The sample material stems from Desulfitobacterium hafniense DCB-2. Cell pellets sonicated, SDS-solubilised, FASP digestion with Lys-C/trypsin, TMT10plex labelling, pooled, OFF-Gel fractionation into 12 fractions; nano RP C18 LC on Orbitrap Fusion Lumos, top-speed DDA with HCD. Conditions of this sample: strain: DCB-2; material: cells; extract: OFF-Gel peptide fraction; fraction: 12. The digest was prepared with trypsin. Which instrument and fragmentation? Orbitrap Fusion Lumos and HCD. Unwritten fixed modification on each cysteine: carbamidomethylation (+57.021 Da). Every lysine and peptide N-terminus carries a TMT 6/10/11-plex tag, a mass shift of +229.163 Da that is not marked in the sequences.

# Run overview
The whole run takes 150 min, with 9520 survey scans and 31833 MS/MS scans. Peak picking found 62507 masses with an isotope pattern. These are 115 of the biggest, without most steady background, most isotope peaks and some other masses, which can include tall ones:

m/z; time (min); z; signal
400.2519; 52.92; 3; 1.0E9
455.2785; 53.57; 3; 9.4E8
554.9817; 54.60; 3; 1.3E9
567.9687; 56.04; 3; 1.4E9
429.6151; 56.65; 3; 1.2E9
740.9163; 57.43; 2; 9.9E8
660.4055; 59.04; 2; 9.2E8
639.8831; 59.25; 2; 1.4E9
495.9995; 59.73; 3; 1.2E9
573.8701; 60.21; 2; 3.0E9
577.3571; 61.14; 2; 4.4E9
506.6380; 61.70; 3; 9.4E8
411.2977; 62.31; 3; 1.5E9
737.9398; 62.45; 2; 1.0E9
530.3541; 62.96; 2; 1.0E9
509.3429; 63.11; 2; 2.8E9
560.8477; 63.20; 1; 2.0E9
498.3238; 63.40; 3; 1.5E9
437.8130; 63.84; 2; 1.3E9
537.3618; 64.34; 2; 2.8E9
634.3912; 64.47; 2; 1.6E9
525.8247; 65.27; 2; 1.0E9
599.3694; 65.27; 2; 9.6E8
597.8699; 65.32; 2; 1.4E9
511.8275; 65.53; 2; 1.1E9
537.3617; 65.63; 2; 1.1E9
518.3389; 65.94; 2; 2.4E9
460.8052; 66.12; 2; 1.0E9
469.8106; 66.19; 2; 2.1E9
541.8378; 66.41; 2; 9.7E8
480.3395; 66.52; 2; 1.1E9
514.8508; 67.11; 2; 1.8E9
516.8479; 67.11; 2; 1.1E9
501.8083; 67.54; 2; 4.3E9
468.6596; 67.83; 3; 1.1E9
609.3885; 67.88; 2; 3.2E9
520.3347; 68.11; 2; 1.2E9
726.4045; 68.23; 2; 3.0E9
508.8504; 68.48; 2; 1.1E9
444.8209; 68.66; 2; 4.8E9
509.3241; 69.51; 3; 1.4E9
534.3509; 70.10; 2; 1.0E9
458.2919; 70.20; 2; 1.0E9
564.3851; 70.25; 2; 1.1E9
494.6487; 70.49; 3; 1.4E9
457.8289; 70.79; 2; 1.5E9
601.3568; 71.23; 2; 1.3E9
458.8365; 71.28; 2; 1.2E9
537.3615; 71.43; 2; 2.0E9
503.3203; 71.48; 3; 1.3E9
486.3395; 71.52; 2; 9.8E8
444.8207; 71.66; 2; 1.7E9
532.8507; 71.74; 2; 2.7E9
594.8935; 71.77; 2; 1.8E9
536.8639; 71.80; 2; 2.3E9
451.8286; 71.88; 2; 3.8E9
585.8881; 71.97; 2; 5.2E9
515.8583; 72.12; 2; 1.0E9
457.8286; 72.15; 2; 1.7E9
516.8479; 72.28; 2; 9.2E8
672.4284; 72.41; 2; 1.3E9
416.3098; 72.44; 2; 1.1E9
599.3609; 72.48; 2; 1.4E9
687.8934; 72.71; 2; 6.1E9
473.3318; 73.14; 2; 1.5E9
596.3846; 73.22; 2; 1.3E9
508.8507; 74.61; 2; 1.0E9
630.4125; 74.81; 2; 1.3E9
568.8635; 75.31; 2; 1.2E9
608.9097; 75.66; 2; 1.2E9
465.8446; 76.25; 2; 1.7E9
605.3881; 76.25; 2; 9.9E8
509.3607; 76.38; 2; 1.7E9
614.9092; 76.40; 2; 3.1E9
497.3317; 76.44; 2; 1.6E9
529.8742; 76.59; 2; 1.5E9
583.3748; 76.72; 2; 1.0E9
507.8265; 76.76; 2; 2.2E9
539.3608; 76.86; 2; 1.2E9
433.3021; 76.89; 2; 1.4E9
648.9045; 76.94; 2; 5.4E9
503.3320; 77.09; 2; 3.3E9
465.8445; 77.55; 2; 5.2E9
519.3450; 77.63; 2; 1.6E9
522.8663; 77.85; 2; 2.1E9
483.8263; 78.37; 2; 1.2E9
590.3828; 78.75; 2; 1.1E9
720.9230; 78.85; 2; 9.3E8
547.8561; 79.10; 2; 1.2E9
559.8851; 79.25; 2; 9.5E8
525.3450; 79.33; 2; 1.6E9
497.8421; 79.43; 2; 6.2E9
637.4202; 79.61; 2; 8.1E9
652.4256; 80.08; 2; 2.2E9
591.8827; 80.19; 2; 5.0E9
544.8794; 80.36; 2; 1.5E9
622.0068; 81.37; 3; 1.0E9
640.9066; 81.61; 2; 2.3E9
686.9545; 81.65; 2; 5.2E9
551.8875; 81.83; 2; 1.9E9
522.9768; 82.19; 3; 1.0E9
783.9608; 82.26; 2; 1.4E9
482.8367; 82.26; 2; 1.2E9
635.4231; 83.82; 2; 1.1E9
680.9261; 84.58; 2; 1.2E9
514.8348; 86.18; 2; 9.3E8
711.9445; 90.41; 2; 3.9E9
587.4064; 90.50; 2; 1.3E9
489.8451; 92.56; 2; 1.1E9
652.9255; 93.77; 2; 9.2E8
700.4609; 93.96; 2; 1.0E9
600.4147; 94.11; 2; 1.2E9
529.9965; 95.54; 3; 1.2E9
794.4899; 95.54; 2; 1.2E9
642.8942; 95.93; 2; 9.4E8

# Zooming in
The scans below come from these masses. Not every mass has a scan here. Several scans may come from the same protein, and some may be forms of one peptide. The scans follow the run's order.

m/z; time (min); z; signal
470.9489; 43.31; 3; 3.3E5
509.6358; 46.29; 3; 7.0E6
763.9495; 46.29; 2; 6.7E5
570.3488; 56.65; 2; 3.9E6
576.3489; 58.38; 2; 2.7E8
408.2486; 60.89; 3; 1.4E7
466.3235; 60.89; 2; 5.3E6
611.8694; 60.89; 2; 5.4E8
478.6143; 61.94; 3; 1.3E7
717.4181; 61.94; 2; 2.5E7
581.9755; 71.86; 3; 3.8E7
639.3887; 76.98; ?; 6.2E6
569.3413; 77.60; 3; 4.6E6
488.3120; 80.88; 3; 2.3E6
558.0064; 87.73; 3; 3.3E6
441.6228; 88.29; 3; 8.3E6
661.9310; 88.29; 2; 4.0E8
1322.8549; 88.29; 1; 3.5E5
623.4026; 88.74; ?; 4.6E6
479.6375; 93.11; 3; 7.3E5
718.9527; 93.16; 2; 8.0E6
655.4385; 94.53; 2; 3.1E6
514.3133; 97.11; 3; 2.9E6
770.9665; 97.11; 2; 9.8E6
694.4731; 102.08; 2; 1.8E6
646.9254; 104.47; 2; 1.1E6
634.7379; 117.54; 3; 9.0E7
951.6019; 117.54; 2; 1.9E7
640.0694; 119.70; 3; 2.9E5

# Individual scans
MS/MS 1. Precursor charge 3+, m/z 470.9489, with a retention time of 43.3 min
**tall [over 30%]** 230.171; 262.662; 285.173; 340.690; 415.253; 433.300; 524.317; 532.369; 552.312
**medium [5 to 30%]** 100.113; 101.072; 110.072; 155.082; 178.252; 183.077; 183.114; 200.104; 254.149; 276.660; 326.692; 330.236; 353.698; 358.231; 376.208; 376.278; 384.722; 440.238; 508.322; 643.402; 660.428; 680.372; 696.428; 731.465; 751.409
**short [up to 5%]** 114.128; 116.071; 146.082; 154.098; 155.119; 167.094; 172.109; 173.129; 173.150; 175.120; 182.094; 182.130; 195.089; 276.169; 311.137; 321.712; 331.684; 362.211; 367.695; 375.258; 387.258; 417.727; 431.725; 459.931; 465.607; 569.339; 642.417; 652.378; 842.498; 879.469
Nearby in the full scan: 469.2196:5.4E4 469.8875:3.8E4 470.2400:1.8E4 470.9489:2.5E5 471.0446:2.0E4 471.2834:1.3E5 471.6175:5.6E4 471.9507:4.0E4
Annotated peaks: y2 = 433.300, b3 = 552.312, b4++ = 340.690, y3 = 532.369, b2 = 415.253, a3 = 524.317, whole tag = 230.171, b5++ = 376.208, b3++ = 276.660, imm H = 110.072, imm Q = 101.072, b1 = 358.231, y4-NH3 = 643.402, y4 = 660.428, y5 = 731.465, y1 = 376.278, b4 = 680.372, internal QA = 200.104, a1 = 330.236, b5 = 751.409, b6++ = 440.238, b6-NH3++ = 431.725, b5-NH3++ = 367.695, b4-H2O++ = 331.684, internal QA-CO = 172.109, a4 = 652.378, a2 = 387.258, internal GH-CO = 167.094, y4-H2O = 642.417, y6-NH3 = 842.498, b6 = 879.469, internal GH = 195.089
Peptide: QGHQAQVGK
Est. probability: 99%
Source protein: DUF1848 domain-containing protein (Dhaf_2328, B8FTC5)

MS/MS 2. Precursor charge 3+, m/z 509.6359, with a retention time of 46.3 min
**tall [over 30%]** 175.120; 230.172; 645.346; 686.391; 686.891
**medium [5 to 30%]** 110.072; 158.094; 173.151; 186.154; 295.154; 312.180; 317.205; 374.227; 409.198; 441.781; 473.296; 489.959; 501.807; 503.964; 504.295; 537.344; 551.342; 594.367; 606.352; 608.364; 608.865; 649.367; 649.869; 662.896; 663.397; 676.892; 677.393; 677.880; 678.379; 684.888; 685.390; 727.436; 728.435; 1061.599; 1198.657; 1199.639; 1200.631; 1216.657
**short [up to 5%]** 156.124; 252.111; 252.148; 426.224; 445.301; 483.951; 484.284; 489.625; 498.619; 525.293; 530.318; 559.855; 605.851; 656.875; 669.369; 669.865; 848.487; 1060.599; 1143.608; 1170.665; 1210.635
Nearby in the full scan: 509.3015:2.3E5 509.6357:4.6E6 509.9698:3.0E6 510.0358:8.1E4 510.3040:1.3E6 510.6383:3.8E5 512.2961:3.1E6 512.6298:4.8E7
Annotated peaks: y1 = 175.120, whole tag = 230.172, b5 = 645.346, b8++ M+1 = 608.865, b8++ = 608.364, y5++ = 441.781, imm H = 110.072, p-NH3+++ M+1 = 504.295, b6++ = 501.807, b9++ M+1 = 677.393, p-NH3+++ = 503.964, b7++ = 551.342, b9++ = 676.892, y2 = 312.180, b2 = 374.227, y1-NH3 = 158.094, b3 = 473.296, y9++ M+1 = 606.352, y3-NH3 = 409.198, b1 = 317.205, y2-NH3 = 295.154, y9++ = 605.851, a3 = 445.301, y3 = 426.224, b4 = 530.318, y4 = 525.293
Peptide: SGVGDKVNHR
Est. probability: 99%
Source protein: CO dehydrogenase/acetyl-CoA synthase delta subunit, TIM barrel (Dhaf_2796, B8FXA1)

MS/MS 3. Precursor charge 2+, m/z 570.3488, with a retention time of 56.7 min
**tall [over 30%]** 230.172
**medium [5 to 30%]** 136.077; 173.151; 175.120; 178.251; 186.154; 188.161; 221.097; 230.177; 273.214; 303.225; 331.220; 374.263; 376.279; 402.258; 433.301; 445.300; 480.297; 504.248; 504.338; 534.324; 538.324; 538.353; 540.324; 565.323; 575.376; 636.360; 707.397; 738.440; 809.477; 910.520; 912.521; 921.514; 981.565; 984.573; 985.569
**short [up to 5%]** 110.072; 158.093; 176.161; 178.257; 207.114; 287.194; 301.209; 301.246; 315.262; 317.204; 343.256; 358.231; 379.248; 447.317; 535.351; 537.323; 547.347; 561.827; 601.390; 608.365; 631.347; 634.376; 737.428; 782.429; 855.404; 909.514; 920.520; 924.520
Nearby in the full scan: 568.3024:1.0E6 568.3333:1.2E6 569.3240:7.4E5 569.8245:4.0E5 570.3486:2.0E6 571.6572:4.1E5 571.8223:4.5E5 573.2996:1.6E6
Annotated peaks: whole tag = 230.172, y1 = 376.279, b2 = 402.258, y2 = 433.301, b4 = 636.360, b3 = 565.323, y3 = 504.338, b1 = 331.220, y4 = 575.376, y5 = 738.440, a1 = 303.225, b5 = 707.397, y6 = 809.477, imm Y = 136.077, a2 = 374.263, a4 = 608.365, a3 = 537.323
Peptide: TAYAAGK
Est. probability: 99%
Source protein: CO dehydrogenase/acetyl-CoA synthase delta subunit, TIM barrel (Dhaf_2796, B8FXA1)

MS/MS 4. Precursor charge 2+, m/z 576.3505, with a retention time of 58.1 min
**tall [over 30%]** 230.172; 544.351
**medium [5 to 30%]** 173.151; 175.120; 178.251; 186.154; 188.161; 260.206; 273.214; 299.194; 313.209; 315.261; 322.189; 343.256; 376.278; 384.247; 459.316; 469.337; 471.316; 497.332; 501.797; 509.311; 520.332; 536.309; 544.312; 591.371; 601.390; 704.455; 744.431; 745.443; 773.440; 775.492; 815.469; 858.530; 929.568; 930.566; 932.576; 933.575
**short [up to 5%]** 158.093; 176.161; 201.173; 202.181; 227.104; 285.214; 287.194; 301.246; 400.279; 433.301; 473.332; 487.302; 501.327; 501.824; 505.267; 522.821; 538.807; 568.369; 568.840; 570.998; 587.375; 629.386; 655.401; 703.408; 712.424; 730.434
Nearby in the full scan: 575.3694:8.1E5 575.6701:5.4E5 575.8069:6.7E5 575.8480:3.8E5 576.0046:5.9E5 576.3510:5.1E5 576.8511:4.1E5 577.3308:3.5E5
Annotated peaks: p-CH4SO++ = 544.351, whole tag = 230.172, y1 = 376.278, y3 = 520.332, b2-CH4SO = 384.247, b3-CH4SO = 497.332, y4 = 591.371, y6 = 775.492, y5 = 704.455, y2 = 433.301, b6-CH4SO = 712.424, b4-CH4SO = 568.369, b5-CH4SO = 655.401
Peptide: M(+15.99)ALASGK
Est. probability: 90%
Source protein: CO dehydrogenase/acetyl-CoA synthase delta subunit, TIM barrel (Dhaf_2796, B8FXA1)

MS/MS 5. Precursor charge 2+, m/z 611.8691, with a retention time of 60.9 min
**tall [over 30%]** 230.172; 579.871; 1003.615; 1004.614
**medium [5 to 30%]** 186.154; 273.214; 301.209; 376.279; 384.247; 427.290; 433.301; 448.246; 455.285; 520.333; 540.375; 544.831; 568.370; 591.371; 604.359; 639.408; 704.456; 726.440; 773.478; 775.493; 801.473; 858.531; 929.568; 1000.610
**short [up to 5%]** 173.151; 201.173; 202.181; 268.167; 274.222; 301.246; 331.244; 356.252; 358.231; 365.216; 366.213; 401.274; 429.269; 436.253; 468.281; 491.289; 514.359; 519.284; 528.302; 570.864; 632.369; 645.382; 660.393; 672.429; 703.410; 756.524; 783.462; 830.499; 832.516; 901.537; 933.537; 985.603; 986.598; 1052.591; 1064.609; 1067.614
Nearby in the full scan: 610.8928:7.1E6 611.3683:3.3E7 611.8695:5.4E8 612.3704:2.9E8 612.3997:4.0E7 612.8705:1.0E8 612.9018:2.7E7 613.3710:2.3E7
Relative to scan 4, this peptide measures about 71.04 Da heavier. Shared peaks include that scan's y1, y2, y3, y4, y5 and y6.
Annotated peaks: p-CH4SO++ = 579.871, whole tag = 230.172, y4 = 591.371, y3 = 520.333, b3-CH4SO = 455.285, b4-CH4SO = 568.370, a1 = 273.214, b1 = 301.209, y6 = 775.493, y7-CH4SO = 858.531, y2 = 433.301, b5-CH4SO = 639.408, y5 = 704.456, b2-CH4SO = 384.247, b6-CH4SO = 726.440, y1 = 376.279, b2 = 448.246, b3 = 519.284, b5 = 703.410, b4 = 632.369, a3 = 491.289, b7-CH4SO = 783.462
Peptide: AM(+15.99)ALASGK
Est. probability: 99%
Source protein: CO dehydrogenase/acetyl-CoA synthase delta subunit, TIM barrel (Dhaf_2796, B8FXA1)

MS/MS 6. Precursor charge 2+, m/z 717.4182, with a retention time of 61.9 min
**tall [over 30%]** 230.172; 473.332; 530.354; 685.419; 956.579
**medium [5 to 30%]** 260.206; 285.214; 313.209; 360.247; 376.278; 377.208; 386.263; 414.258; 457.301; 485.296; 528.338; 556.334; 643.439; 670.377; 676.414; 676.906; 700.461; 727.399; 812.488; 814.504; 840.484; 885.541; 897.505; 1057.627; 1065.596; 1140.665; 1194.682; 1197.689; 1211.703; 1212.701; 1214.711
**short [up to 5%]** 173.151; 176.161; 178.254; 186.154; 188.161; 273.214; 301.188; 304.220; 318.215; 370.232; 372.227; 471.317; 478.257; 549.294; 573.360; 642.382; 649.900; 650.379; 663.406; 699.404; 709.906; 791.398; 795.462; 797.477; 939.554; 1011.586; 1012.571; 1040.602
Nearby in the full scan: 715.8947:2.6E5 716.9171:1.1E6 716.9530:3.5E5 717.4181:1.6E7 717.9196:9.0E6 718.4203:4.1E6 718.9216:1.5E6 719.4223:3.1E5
Annotated peaks: p-CH4SO++ = 685.419, whole tag = 230.172, y3 = 530.354, y2 = 473.332, y8 = 956.579, b6-CH4SO = 727.399, b7-CH4SO = 840.484, b5-CH4SO = 670.377, y5 = 700.461, b3-CH4SO = 485.296, b8-CH4SO = 897.505, b4-CH4SO = 556.334, y1 = 376.278, y6 = 814.504, b2-CH4SO = 414.258, y9 = 1057.627, y7 = 885.541, y4 = 643.439, b1 = 377.208, y6-NH3 = 797.477, b3 = 549.294, b6 = 791.398, b2 = 478.257, y9-NH3 = 1040.602, y8-NH3 = 939.554
Peptide: M(+15.99)TAANGLGPK
Est. probability: 99%
Source protein: FMN-binding domain protein (Dhaf_3775, B8FRN1)

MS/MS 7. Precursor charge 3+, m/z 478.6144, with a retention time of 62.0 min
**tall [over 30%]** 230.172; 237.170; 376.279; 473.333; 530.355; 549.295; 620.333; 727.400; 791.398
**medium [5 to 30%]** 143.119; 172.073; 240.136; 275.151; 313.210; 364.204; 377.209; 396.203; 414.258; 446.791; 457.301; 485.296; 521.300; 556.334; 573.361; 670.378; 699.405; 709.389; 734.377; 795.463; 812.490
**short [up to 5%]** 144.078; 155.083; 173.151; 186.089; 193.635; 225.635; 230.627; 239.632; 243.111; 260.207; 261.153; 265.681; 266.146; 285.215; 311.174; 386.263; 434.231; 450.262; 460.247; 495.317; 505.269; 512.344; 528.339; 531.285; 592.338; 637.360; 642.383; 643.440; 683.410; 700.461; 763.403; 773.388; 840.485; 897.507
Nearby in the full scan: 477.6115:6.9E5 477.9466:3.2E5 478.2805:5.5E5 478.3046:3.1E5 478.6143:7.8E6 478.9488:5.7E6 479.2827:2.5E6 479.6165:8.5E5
Same neutral mass as scan 6, at another charge and at about the same time. The peaks in common include that scan's b1, b3, b6, y1, y2, y3, y4 and y5.
Annotated peaks: y1 = 376.279, y3 = 530.355, y2 = 473.333, b6-CH4SO = 727.400, b6 = 791.398, y2++ = 237.170, whole tag = 230.172, b3 = 549.295, b4 = 620.333, b5-CH4SO = 670.378, b3-CH4SO = 485.296, b4-CH4SO = 556.334, b5 = 734.377, b1 = 377.209, b2-CH4SO = 414.258, internal NG = 172.073, a3 = 521.300, y3-H2O = 512.344, y3++ = 265.681, b2-H2O = 460.247, internal AN = 186.089, y4 = 643.440, internal GP = 155.083, b6-H2O = 773.388, a4 = 592.338, b7-CH4SO = 840.485, a6 = 763.403, b3-H2O = 531.285, internal ANG = 243.111, y5 = 700.461, a2 = 450.262, b8-CH4SO = 897.507, internal NG-CO = 144.078
Peptide: M(+15.99)TAANGLGPK
Est. probability: 99%
Source protein: FMN-binding domain protein (Dhaf_3775, B8FRN1)

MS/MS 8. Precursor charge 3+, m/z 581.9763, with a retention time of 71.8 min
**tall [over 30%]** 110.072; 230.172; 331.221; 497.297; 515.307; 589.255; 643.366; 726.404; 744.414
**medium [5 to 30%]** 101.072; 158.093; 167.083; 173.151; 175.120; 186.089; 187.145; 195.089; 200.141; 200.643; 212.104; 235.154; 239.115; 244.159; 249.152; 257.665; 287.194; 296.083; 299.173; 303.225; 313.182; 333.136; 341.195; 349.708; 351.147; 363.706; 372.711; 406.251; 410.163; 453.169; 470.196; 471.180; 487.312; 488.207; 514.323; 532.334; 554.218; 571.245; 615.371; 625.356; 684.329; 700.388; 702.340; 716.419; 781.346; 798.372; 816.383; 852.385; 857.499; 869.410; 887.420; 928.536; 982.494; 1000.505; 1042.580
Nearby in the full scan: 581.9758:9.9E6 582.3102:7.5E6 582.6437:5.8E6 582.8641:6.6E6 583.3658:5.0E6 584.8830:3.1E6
Annotated peaks: b4 = 643.366, b1 = 331.221, b5 = 744.414, b3 = 515.307, b5-H2O = 726.404, b3-H2O = 497.297, imm H = 110.072, whole tag = 230.172, y4 = 589.255, a4 = 615.371, y7 = 887.420, y7-H2O = 869.410, y1 = 175.120, a5 = 716.419, y6 = 816.383, y6-H2O = 798.372, a1 = 303.225, y3 = 488.207, y4-H2O = 571.245, a3 = 487.312, internal AN = 186.089, imm Q = 101.072, y5 = 702.340, b6 = 857.499, y5-H2O = 684.329, b4-H2O = 625.356, y3-H2O = 470.196, b7 = 928.536, b8 = 1042.580, y3-NH3 = 471.180, y1-NH3 = 158.093, y8-H2O = 982.494, y8 = 1000.505, internal LAN = 299.173
Peptide: TPSQTLANLTH(+15.99)CR
Est. probability: 75%
Source protein: CO dehydrogenase/acetyl-CoA synthase delta subunit, TIM barrel (Dhaf_2796, B8FXA1), if the peptide is right

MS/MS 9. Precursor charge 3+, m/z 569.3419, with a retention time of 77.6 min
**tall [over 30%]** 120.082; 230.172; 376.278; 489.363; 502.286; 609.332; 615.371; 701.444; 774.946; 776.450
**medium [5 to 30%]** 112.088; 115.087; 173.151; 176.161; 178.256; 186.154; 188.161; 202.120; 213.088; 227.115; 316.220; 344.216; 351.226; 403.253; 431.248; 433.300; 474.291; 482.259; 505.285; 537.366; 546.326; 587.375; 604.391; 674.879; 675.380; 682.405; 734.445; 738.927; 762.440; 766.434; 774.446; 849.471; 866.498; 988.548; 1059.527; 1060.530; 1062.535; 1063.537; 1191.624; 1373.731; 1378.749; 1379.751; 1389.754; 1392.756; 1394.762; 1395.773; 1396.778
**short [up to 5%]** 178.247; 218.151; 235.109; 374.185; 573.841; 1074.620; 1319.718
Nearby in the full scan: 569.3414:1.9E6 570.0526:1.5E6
Annotated peaks: whole tag = 230.172, y2 = 489.363, b3 = 502.286, b4 = 615.371, y4 = 701.444, imm F = 120.082, y1 = 376.278, b9++ = 609.332, b2 = 431.248, b1 = 344.216, b5 = 762.440, y3 = 604.391, a3 = 474.291, a4 = 587.375, internal PD = 213.088, b7-NH3 = 988.548, a1 = 316.220, b6 = 849.471, a2 = 403.253, imm R-NH3 = 112.088, a5 = 734.445, y7++ = 546.326, y4++ = 351.226, y7-NH3 = 1074.620, internal FS = 235.109
Peptide: NSALFSRPDLK
Est. probability: 99%
Source protein: ABC-2 type transporter (Dhaf_2116, B8FS14)

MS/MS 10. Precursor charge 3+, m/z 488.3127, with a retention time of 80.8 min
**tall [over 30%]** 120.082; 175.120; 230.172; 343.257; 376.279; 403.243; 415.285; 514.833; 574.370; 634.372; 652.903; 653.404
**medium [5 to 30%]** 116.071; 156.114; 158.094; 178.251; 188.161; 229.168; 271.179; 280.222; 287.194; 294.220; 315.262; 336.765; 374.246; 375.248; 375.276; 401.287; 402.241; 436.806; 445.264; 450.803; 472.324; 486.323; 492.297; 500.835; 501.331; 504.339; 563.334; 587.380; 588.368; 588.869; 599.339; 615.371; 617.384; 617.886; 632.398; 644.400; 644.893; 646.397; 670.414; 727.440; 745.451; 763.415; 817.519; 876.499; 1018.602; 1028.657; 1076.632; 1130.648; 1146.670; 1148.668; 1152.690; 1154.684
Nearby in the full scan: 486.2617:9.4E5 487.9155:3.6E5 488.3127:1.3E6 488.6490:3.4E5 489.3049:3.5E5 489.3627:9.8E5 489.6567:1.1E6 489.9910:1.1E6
Annotated peaks: b6++ = 514.833, whole tag = 230.172, y1 = 175.120, imm F = 120.082, b3++ = 415.285, y6 = 634.372, b7++ M+1 = 588.869, b5++ = 486.323, b7++ = 588.368, y8 = 876.499, b4++ = 450.803, y1-NH3 = 158.094, y7 = 763.415, b1++ = 294.220, y2-NH3 = 271.179, b6 = 1028.657, y5 = 563.334, y4 = 492.297
Peptide: KLEAAGFLR
Est. probability: 99%
Source protein: Transcriptional regulator, MarR family (Dhaf_1292, B8G230)

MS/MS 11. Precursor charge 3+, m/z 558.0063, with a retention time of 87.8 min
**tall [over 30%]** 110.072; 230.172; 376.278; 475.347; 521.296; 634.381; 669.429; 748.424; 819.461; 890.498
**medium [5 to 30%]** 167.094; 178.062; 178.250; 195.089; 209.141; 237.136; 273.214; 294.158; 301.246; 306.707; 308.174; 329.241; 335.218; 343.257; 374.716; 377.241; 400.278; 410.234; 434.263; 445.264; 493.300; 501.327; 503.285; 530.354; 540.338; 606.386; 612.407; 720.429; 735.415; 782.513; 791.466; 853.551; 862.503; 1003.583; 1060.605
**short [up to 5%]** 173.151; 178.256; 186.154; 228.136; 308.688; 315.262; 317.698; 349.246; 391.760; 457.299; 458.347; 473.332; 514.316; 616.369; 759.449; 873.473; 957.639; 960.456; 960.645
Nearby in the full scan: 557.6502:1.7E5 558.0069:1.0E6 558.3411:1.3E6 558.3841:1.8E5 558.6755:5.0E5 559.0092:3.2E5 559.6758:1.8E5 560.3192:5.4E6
Annotated peaks: y1 = 376.278, y2 = 475.347, b5 = 748.424, b7 = 890.498, y4 = 669.429, b6 = 819.461, whole tag = 230.172, b3 = 521.296, b4 = 634.381, imm H = 110.072, internal GH = 195.089, y3++ = 306.707, y3 = 612.407, b9 = 1060.605, y5 = 782.513, a6 = 791.466, y4++ = 335.218, internal GH-CO = 167.094, a7 = 862.503, internal HV-CO = 209.141, b8 = 1003.583, b3-H2O = 503.285, b2 = 434.263, a4 = 606.386, a5 = 720.429, y6 = 853.551, b1 = 377.241, a3 = 493.300, internal GHV = 294.158, internal IGH = 308.174, internal HV = 237.136, y5++ = 391.760, internal LN = 228.136, b7-NH3 = 873.473, a1 = 349.246, b4-H2O = 616.369
Peptide: FGSLNAAIGHVK
Est. probability: 99%
Source protein: Cobalamin synthesis protein P47K (Dhaf_1916, B8FR41)

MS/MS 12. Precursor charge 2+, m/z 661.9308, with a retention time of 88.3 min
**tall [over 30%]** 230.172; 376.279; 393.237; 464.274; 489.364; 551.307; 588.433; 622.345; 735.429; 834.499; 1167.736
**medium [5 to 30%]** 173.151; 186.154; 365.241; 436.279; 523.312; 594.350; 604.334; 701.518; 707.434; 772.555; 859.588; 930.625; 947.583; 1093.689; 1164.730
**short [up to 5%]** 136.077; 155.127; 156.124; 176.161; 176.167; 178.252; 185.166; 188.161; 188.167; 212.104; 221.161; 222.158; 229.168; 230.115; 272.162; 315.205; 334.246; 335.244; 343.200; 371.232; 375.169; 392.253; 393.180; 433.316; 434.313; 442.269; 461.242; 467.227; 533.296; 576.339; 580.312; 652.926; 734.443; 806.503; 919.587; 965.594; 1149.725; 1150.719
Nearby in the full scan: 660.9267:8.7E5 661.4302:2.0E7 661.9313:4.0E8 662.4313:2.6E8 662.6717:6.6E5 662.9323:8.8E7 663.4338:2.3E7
Annotated peaks: whole tag = 230.172, b4 = 622.345, b5 = 735.429, b6 = 834.499, y2 = 489.364, b1 = 393.237, y1 = 376.279, b3 = 551.307, y3 = 588.433, b2 = 464.274, y7 = 930.625, a1 = 365.241, y6 = 859.588, y4 = 701.518, b7 = 947.583, a4 = 594.350, a5 = 707.434, y5 = 772.555, a2 = 436.279, b4-H2O = 604.334, a3 = 523.312, internal ASA-H2O = 212.104, internal ASAI = 343.200, internal SAI = 272.162, b3-H2O = 533.296, a6 = 806.503, p-H2O++ = 652.926, internal SAIV = 371.232, imm Y = 136.077, a7 = 919.587, internal ASA = 230.115
Peptide: YASAIVLK
Est. probability: 99%
Source protein: CO dehydrogenase/acetyl-CoA synthase delta subunit, TIM barrel (Dhaf_2796, B8FXA1)

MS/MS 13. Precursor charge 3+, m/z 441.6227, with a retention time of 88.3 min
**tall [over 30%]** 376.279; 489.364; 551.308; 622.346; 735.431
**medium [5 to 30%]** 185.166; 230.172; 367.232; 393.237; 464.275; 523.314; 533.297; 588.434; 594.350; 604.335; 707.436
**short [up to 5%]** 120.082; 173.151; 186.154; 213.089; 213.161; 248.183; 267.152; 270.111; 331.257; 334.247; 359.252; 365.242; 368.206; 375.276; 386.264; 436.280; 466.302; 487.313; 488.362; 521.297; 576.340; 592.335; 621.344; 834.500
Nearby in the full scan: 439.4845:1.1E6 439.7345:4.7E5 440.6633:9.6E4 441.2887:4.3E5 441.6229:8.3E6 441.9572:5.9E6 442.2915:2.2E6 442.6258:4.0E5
The same neutral mass as scan 12, at another charge and at about the same time. Recurring here: that scan's b2, b3, b4, b5, b6, y1, y2 and y3.
Annotated peaks: b4 = 622.346, y2 = 489.364, y1 = 376.279, b3 = 551.308, b5 = 735.431, y3 = 588.434, a4 = 594.350, whole tag = 230.172, b2 = 464.275, b3-H2O = 533.297, b4-H2O = 604.335, b1 = 393.237, a5 = 707.436, a3 = 523.314, internal IV-CO = 185.166, a1 = 365.242, a2 = 436.280, b6 = 834.500, y1-NH3 = 359.252, internal IV = 213.161
Peptide: YASAIVLK
Est. probability: 99%
Source protein: CO dehydrogenase/acetyl-CoA synthase delta subunit, TIM barrel (Dhaf_2796, B8FXA1)

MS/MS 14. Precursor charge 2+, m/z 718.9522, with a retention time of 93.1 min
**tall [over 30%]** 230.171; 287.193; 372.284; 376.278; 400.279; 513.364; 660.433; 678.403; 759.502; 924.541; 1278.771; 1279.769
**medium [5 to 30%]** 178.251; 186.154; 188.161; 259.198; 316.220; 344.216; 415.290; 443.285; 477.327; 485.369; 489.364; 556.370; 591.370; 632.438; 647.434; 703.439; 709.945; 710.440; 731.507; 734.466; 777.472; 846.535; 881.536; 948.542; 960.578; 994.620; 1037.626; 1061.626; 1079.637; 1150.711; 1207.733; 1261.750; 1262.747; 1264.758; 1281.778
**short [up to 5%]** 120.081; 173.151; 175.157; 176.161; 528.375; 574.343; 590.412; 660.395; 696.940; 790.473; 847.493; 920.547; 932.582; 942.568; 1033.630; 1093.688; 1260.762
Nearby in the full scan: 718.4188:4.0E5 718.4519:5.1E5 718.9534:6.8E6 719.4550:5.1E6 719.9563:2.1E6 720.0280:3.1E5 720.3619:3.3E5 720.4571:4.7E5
Annotated peaks: whole tag = 230.171, y1 = 376.278, b1 = 344.216, b2 = 443.285, b3 = 556.370, y6 = 881.536, y5 = 734.466, a2 = 415.290, y7 = 994.620, b4 = 703.439, p-NH3++ = 710.440, b8 = 1061.626, y4 = 647.434, b7 = 948.542, y2 = 489.364, a1 = 316.220, p-H2O++ = 709.945, b5 = 790.473, imm F = 120.081, b6 = 847.493, a8 = 1033.630, y8 = 1093.688, a3 = 528.375, a7 = 920.547, y3 = 590.412
Peptide: NVLFSGTIK
Est. probability: 99%
Source protein: ABC transporter related (Dhaf_2245, B8FSR5)

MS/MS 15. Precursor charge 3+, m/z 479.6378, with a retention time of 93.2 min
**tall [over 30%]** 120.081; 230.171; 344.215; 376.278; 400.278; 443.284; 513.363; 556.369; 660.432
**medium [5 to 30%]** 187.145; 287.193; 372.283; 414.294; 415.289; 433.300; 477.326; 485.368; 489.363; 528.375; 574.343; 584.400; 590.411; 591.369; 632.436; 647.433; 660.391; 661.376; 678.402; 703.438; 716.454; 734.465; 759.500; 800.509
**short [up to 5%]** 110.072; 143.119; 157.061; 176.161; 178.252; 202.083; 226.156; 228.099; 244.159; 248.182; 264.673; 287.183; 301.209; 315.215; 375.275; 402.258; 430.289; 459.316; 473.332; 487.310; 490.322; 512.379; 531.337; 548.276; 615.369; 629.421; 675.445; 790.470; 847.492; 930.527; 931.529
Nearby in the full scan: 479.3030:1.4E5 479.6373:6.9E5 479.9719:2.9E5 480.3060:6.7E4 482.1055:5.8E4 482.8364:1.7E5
The same neutral mass as scan 14, in a different charge state and at about the same time. Recurring here: scan 14's b4, b5, b6, y1, y2, y3, y4 and y5.
Annotated peaks: y1 = 376.278, imm F = 120.081, b2 = 443.284, b3 = 556.369, whole tag = 230.171, b1 = 344.215, y2 = 489.363, a2 = 415.289, b4 = 703.438, y5-H2O = 716.454, y3-NH3++ = 287.193, y4 = 647.433, y3 = 590.411, a3 = 528.375, y5 = 734.465, y4-H2O = 629.421, a4 = 675.445, b6 = 847.492, b5 = 790.470, y4-H2O++ = 315.215, b7-H2O M+1 = 931.529, b7-H2O = 930.527
Peptide: NVLFSGTIK
Est. probability: 99%
Source protein: ABC transporter related (Dhaf_2245, B8FSR5)

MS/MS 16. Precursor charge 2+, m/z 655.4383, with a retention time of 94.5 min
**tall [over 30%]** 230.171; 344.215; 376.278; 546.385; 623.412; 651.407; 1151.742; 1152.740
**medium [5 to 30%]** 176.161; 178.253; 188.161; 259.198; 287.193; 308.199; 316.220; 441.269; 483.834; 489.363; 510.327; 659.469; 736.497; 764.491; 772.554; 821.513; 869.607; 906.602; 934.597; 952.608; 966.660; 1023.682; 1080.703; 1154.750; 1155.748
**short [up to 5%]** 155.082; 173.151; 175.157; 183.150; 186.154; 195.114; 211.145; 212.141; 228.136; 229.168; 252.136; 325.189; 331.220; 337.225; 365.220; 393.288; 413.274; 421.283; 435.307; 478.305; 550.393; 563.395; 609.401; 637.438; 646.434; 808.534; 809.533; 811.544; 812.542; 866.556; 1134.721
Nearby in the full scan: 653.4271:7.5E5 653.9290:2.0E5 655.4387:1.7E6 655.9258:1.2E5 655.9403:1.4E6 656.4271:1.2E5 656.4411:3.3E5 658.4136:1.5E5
Annotated peaks: whole tag = 230.171, y3 = 546.385, b2 = 344.215, y1 = 376.278, b5 = 651.407, a5 = 623.412, y4 = 659.469, b6 = 764.491, b7 = 821.513, y6 = 869.607, y7 = 966.660, b1 = 287.193, b3 = 441.269, b8 = 934.597, a2 = 316.220, y8 = 1023.682, a6 = 736.497, y2 = 489.363, y7++ = 483.834, a1 = 259.198, y5 = 772.554, a8 = 906.602, internal PPL = 308.199, p-H2O++ = 646.434, internal PL-CO = 183.150, internal PL = 211.145, internal GP = 155.082, internal PPLLG = 478.305, internal PPLL = 421.283, internal GPP = 252.136, internal GPPL = 365.220, internal PP = 195.114, y6++ = 435.307, a3 = 413.274
Peptide: GGPPLLGLK
Est. probability: 99%
Source protein: NADH-ubiquinone oxidoreductase chain 4L (Dhaf_1161, B8G105)

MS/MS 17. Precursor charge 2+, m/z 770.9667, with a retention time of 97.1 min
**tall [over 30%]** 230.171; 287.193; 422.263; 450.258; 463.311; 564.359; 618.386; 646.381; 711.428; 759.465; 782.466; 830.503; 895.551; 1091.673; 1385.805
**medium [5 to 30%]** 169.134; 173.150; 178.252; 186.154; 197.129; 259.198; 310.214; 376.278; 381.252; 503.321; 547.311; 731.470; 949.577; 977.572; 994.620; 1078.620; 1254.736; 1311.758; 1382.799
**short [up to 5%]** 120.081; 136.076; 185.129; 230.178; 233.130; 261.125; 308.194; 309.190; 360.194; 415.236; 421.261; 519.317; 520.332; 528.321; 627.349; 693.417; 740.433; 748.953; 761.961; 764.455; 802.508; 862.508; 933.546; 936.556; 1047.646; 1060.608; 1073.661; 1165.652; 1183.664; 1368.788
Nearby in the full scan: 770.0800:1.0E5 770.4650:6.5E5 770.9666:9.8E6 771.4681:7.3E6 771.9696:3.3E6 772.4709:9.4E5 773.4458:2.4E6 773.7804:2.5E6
Annotated peaks: b2 = 450.258, a2 = 422.263, b1 = 287.193, whole tag = 230.171, y8 = 1091.673, y5 = 782.466, b4 = 646.381, b5 = 759.465, y4 = 711.428, y6 = 895.551, y3 = 564.359, b6 = 830.503, y2 = 463.311, a4 = 618.386, y1 = 376.278, internal PV = 197.129, b3 = 547.311, a5 = 731.470, internal PV-CO = 169.134, a1 = 259.198, b7 = 977.572, internal PVI = 310.214, internal PVIA = 381.252, y7 = 994.620, b8 = 1078.620, y9 = 1254.736, a7 = 949.577, a6 = 802.508, imm Y = 136.076, y5-H2O = 764.455, internal YPV = 360.194, internal YP = 261.125, y8-H2O = 1073.661, internal PVIAF = 528.321, imm F = 120.081, b9 = 1165.652, y4-H2O = 693.417, internal YP-CO = 233.130, p-H2O++ = 761.961, a3 = 519.317, b8-H2O = 1060.608, internal IA = 185.129
Peptide: GYPVIAFTSK
Est. probability: 99%
Source protein: CO dehydrogenase/acetyl-CoA synthase delta subunit, TIM barrel (Dhaf_2796, B8FXA1)

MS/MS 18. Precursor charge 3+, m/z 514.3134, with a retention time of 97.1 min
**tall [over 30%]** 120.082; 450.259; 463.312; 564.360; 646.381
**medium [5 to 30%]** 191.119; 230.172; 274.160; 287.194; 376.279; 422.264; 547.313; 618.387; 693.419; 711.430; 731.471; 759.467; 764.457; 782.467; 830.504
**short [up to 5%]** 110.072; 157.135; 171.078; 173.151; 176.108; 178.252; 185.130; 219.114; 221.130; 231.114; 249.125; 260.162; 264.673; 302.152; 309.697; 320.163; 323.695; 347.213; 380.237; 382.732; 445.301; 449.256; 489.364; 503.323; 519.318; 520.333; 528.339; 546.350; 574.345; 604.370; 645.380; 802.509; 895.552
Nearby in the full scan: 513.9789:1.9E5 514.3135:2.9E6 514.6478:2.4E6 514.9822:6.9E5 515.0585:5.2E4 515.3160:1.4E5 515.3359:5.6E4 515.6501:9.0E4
The same neutral mass as scan 17, at another charge and at about the same time. The peaks in common include that scan's b5, b6, y1, y2, y3, y4, y5 and y6.
Annotated peaks: b4 = 646.381, b2 = 450.259, y2 = 463.312, y3 = 564.360, imm F = 120.082, b5 = 759.467, a4 = 618.387, y4 = 711.430, y1 = 376.279, b6 = 830.504, whole tag = 230.172, y5 = 782.467, b3 = 547.313, a2 = 422.264, a5 = 731.471, b1 = 287.194, internal AF-CO = 191.119, y5-H2O = 764.457, y4-H2O = 693.419, internal FT-CO = 221.130, internal FT = 249.125, y6 = 895.552, y3-H2O = 546.350, y4-H2O++ = 347.213, internal IA = 185.130, internal AF = 219.114, a6 = 802.509, y2-H2O = 445.301, internal FT-H2O = 231.114, internal IA-CO = 157.135, internal AFT = 320.163, internal AFT-H2O = 302.152, y5-H2O++ = 382.732, a3 = 519.318
Peptide: GYPVIAFTSK
Est. probability: 99%
Source protein: CO dehydrogenase/acetyl-CoA synthase delta subunit, TIM barrel (Dhaf_2796, B8FXA1)

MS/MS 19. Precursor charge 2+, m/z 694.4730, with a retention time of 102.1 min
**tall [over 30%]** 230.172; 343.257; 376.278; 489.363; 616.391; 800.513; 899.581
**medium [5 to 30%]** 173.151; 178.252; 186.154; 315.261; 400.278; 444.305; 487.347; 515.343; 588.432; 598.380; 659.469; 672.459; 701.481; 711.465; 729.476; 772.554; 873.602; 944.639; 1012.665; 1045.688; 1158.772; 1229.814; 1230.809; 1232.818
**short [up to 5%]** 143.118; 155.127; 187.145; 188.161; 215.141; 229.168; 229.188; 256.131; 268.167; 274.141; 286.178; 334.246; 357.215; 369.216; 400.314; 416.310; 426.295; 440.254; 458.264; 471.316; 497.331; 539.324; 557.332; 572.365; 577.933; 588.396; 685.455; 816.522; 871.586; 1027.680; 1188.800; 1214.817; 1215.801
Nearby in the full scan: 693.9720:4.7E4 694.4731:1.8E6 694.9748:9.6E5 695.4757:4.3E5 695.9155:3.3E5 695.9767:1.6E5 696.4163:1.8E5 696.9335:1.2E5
Annotated peaks: whole tag = 230.172, b4 = 616.391, b6 = 800.513, y1 = 376.278, b1 = 343.257, y2 = 489.363, b7 = 899.581, a1 = 315.261, y4 = 659.469, y8 = 1045.688, b5 = 729.476, b3 = 515.343, b2 = 444.305, y3 = 588.432, y6 = 873.602, y5 = 772.554, b5-H2O = 711.465, y7 = 944.639, b4-H2O = 598.380, b8 = 1012.665, a3 = 487.347, a5 = 701.481, a4 = 588.396, internal ATI = 286.178, internal ATI-H2O = 268.167, b3-H2O = 497.331, a2 = 416.310, internal TAT = 274.141, b2-H2O = 426.295, internal TI-CO = 187.145, internal TI = 215.141, a7 = 871.586, internal TAT-H2O = 256.131, internal ATIA = 357.215, y8-H2O = 1027.680
Peptide: ITATIAVLK
Est. probability: 99%
Source protein: Cobalamin synthesis protein P47K (Dhaf_1916, B8FR41)

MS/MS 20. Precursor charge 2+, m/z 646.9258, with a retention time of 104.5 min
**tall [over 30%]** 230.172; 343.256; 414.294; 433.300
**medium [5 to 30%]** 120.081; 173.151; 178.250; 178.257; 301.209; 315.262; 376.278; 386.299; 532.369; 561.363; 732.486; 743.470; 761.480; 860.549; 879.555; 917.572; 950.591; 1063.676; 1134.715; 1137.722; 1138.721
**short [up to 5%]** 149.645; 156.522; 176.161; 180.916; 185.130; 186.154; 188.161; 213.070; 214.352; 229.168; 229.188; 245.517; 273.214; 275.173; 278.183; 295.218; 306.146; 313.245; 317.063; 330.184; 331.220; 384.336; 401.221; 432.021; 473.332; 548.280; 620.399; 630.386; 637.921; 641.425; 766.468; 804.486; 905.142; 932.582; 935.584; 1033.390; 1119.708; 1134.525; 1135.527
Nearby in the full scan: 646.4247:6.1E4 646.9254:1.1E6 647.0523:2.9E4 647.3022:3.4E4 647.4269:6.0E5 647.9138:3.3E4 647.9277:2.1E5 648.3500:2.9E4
Annotated peaks: whole tag = 230.172, b1 = 343.256, b2 = 414.294, y2 = 433.300, y7 = 950.591, a1 = 315.262, y3 = 532.369, y5 = 732.486, b3 = 561.363, b5 = 761.480, y6 = 879.555, b6 = 860.549, y1 = 376.278, a2 = 386.299, b5-H2O = 743.470, imm F = 120.081, b7 = 917.572, p-H2O++ = 637.921, b4-H2O = 630.386, y7-H2O = 932.582, internal AFS = 306.146
Peptide: LAFSLVGK
Est. probability: 99%
Source protein: CRISPR-associated helicase Cas3 (Dhaf_3933, B8FSG0)

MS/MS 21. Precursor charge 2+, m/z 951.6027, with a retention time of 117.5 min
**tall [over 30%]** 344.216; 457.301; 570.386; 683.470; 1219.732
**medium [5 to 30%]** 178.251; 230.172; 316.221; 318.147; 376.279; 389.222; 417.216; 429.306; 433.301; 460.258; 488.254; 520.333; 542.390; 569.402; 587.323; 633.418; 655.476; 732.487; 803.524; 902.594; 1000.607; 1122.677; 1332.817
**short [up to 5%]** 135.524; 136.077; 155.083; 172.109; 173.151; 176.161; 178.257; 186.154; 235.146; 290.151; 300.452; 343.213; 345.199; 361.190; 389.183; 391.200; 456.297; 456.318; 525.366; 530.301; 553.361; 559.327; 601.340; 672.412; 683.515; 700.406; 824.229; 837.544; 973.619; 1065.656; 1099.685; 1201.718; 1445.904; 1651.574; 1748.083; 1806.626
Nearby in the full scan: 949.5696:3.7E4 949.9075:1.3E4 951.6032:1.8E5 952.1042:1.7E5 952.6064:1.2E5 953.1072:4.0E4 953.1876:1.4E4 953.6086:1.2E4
Annotated peaks: b3 = 570.386, b2 = 457.301, y10 = 1219.732, b1 = 344.216, b4 = 683.470, whole tag = 230.172, y3 = 520.333, a2 = 429.306, y4 = 633.418, internal PGYVA = 488.254, internal PGY = 318.147, y6 = 803.524, a3 = 542.390, internal PGYV = 417.216, internal PGYVAV = 587.323, y2 = 433.301, y5 = 732.487, y7 = 902.594, y11 = 1332.817, y1 = 376.279, a4 = 655.476, a1 = 316.221, b7 = 1000.607, y9 = 1122.677, internal PG = 155.083, y12 = 1445.904, b6 = 837.544, b3-NH3 = 553.361, y10-H2O = 1201.718, y8 = 1065.656, imm Y = 136.077, b8 = 1099.685, internal GYVA = 391.200
Peptide: NLIIPGYVAVISGK
Est. probability: 99%
Source protein: CO dehydrogenase/acetyl-CoA synthase delta subunit, TIM barrel (Dhaf_2796, B8FXA1)

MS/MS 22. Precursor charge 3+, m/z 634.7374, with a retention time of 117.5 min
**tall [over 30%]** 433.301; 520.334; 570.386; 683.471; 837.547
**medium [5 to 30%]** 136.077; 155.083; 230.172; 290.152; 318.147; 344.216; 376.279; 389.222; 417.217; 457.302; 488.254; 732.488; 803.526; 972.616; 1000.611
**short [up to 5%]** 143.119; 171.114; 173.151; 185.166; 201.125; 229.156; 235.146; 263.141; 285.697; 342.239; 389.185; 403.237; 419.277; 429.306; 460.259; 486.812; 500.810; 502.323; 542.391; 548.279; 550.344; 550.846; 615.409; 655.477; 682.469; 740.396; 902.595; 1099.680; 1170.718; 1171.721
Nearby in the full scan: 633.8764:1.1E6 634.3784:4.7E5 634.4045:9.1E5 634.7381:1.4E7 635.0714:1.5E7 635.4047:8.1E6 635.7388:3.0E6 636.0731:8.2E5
Same neutral mass as scan 21, at another charge and at about the same time. The peaks in common include scan 21's b7, b8, y1, y2, y3, y5, y6 and y7.
Annotated peaks: b4 = 683.471, y3 = 520.334, b3 = 570.386, y2 = 433.301, b6 = 837.547, imm Y = 136.077, b7 = 1000.611, b2 = 457.302, internal PGY = 318.147, internal PG = 155.083, y5 = 732.488, whole tag = 230.172, y6 = 803.526, internal PGYV = 417.217, y1 = 376.279, b1 = 344.216, internal PGYVA = 488.254, a7 = 972.616, a2 = 429.306, b9 M+1 = 1171.721, b9 = 1170.718, a3 = 542.391, a4 = 655.477, internal VA = 171.114, internal VA-CO = 143.119, b8 = 1099.680, internal YV-CO = 235.146, internal IS = 201.125, y3-H2O = 502.323, y4-H2O = 615.409, y7 = 902.595, internal YV = 263.141
Peptide: NLIIPGYVAVISGK
Est. probability: 99%
Source protein: CO dehydrogenase/acetyl-CoA synthase delta subunit, TIM barrel (Dhaf_2796, B8FXA1)

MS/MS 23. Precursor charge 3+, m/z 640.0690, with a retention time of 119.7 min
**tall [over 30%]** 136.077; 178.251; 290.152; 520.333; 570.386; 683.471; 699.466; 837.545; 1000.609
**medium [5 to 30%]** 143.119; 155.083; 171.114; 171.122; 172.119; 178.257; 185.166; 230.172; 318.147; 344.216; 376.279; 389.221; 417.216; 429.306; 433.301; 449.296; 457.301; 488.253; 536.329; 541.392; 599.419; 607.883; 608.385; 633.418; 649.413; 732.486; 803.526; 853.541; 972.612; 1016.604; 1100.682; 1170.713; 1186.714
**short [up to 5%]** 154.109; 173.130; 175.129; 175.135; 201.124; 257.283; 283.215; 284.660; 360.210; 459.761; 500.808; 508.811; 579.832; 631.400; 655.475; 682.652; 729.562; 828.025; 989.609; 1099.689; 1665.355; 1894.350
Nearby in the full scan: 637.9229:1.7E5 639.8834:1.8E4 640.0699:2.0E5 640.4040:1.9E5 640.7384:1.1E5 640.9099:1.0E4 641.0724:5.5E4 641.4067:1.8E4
Against scan 21, this peptide measures about 15.99 Da heavier. Shared peaks include that scan's b3, b4, y1, y2, y3, y4, y5 and y6. Shifted by that mass: scan 21's b6 to 853.541, b7 to 1016.604.
Annotated peaks: b4 = 683.471, imm Y = 136.077, y3 = 520.333, b3 = 570.386, y4 = 633.418, y2 = 433.301, b6 = 853.541, b2 = 457.301, b7 = 1016.604, whole tag = 230.172, y1 = 376.279, y6 = 803.526, y5 = 732.486, b1 = 344.216, internal VA-CO = 143.119, internal VA = 171.114, a2 = 429.306, b9 = 1186.714, a4 = 655.475, internal IS = 201.124, internal IS-CO = 173.130
Peptide: NLIIP(+15.99)GYVAVISGK
Est. probability: 60%
Source protein: CO dehydrogenase/acetyl-CoA synthase delta subunit, TIM barrel (Dhaf_2796, B8FXA1), if the peptide is right

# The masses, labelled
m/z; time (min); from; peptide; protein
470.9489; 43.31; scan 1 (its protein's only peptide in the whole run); QGHQAQVGK; DUF1848 domain-containing protein (B8FTC5) (rests on one peptide)
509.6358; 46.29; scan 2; SGVGDKVNHR; CO dehydrogenase/acetyl-CoA synthase delta subunit, TIM barrel (B8FXA1)
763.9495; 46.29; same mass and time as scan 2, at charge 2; SGVGDKVNHR; CO dehydrogenase/acetyl-CoA synthase delta subunit, TIM barrel (B8FXA1)
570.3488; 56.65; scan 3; TAYAAGK; CO dehydrogenase/acetyl-CoA synthase delta subunit, TIM barrel (B8FXA1)
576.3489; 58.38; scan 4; M(+15.99)ALASGK; CO dehydrogenase/acetyl-CoA synthase delta subunit, TIM barrel (B8FXA1)
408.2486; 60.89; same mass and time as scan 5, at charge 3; AM(+15.99)ALASGK; CO dehydrogenase/acetyl-CoA synthase delta subunit, TIM barrel (B8FXA1)
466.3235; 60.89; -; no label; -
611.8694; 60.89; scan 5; AM(+15.99)ALASGK; CO dehydrogenase/acetyl-CoA synthase delta subunit, TIM barrel (B8FXA1)
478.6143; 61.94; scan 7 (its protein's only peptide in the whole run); M(+15.99)TAANGLGPK; FMN-binding domain protein (B8FRN1) (rests on one peptide)
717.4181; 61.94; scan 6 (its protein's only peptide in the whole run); M(+15.99)TAANGLGPK; FMN-binding domain protein (B8FRN1) (rests on one peptide)
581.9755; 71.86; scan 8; TPSQTLANLTH(+15.99)CR (uncertain); CO dehydrogenase/acetyl-CoA synthase delta subunit, TIM barrel (B8FXA1), if the peptide is right
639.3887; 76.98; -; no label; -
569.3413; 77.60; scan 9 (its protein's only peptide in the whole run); NSALFSRPDLK; ABC-2 type transporter (B8FS14) (rests on one peptide)
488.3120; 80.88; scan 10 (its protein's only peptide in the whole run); KLEAAGFLR; Transcriptional regulator, MarR family (B8G230) (rests on one peptide)
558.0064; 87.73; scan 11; FGSLNAAIGHVK; Cobalamin synthesis protein P47K (B8FR41)
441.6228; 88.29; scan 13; YASAIVLK; CO dehydrogenase/acetyl-CoA synthase delta subunit, TIM barrel (B8FXA1)
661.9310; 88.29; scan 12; YASAIVLK; CO dehydrogenase/acetyl-CoA synthase delta subunit, TIM barrel (B8FXA1)
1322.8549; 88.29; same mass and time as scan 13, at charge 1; YASAIVLK; CO dehydrogenase/acetyl-CoA synthase delta subunit, TIM barrel (B8FXA1)
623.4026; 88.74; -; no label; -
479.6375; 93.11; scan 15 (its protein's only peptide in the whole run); NVLFSGTIK; ABC transporter related (B8FSR5) (rests on one peptide)
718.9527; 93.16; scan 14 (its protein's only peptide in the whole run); NVLFSGTIK; ABC transporter related (B8FSR5) (rests on one peptide)
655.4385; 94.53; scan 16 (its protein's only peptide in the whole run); GGPPLLGLK; NADH-ubiquinone oxidoreductase chain 4L (B8G105) (rests on one peptide)
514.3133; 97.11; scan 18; GYPVIAFTSK; CO dehydrogenase/acetyl-CoA synthase delta subunit, TIM barrel (B8FXA1)
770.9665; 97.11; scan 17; GYPVIAFTSK; CO dehydrogenase/acetyl-CoA synthase delta subunit, TIM barrel (B8FXA1)
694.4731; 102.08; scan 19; ITATIAVLK; Cobalamin synthesis protein P47K (B8FR41)
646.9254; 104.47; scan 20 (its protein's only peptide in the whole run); LAFSLVGK; CRISPR-associated helicase Cas3 (B8FSG0) (rests on one peptide)
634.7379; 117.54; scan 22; NLIIPGYVAVISGK; CO dehydrogenase/acetyl-CoA synthase delta subunit, TIM barrel (B8FXA1)
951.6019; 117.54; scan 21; NLIIPGYVAVISGK; CO dehydrogenase/acetyl-CoA synthase delta subunit, TIM barrel (B8FXA1)
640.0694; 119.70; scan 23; NLIIP(+15.99)GYVAVISGK (uncertain); CO dehydrogenase/acetyl-CoA synthase delta subunit, TIM barrel (B8FXA1), if the peptide is right

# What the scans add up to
- Scans 2, 3, 4, 5, 12, 13, 17, 18, 21 and 22: 7 peptides of CO dehydrogenase/acetyl-CoA synthase delta subunit, TIM barrel (Dhaf_2796, B8FXA1). These scans cover residues 29-36, 258-267, 284-291, 372-378 and 391-414 of its 440 residues. Scans 8 and 23 may belong here too.
- Scans 11 and 19: 2 peptides of Cobalamin synthesis protein P47K (Dhaf_1916, B8FR41). These scans cover residues 262-273 and 337-345 of its 363 residues.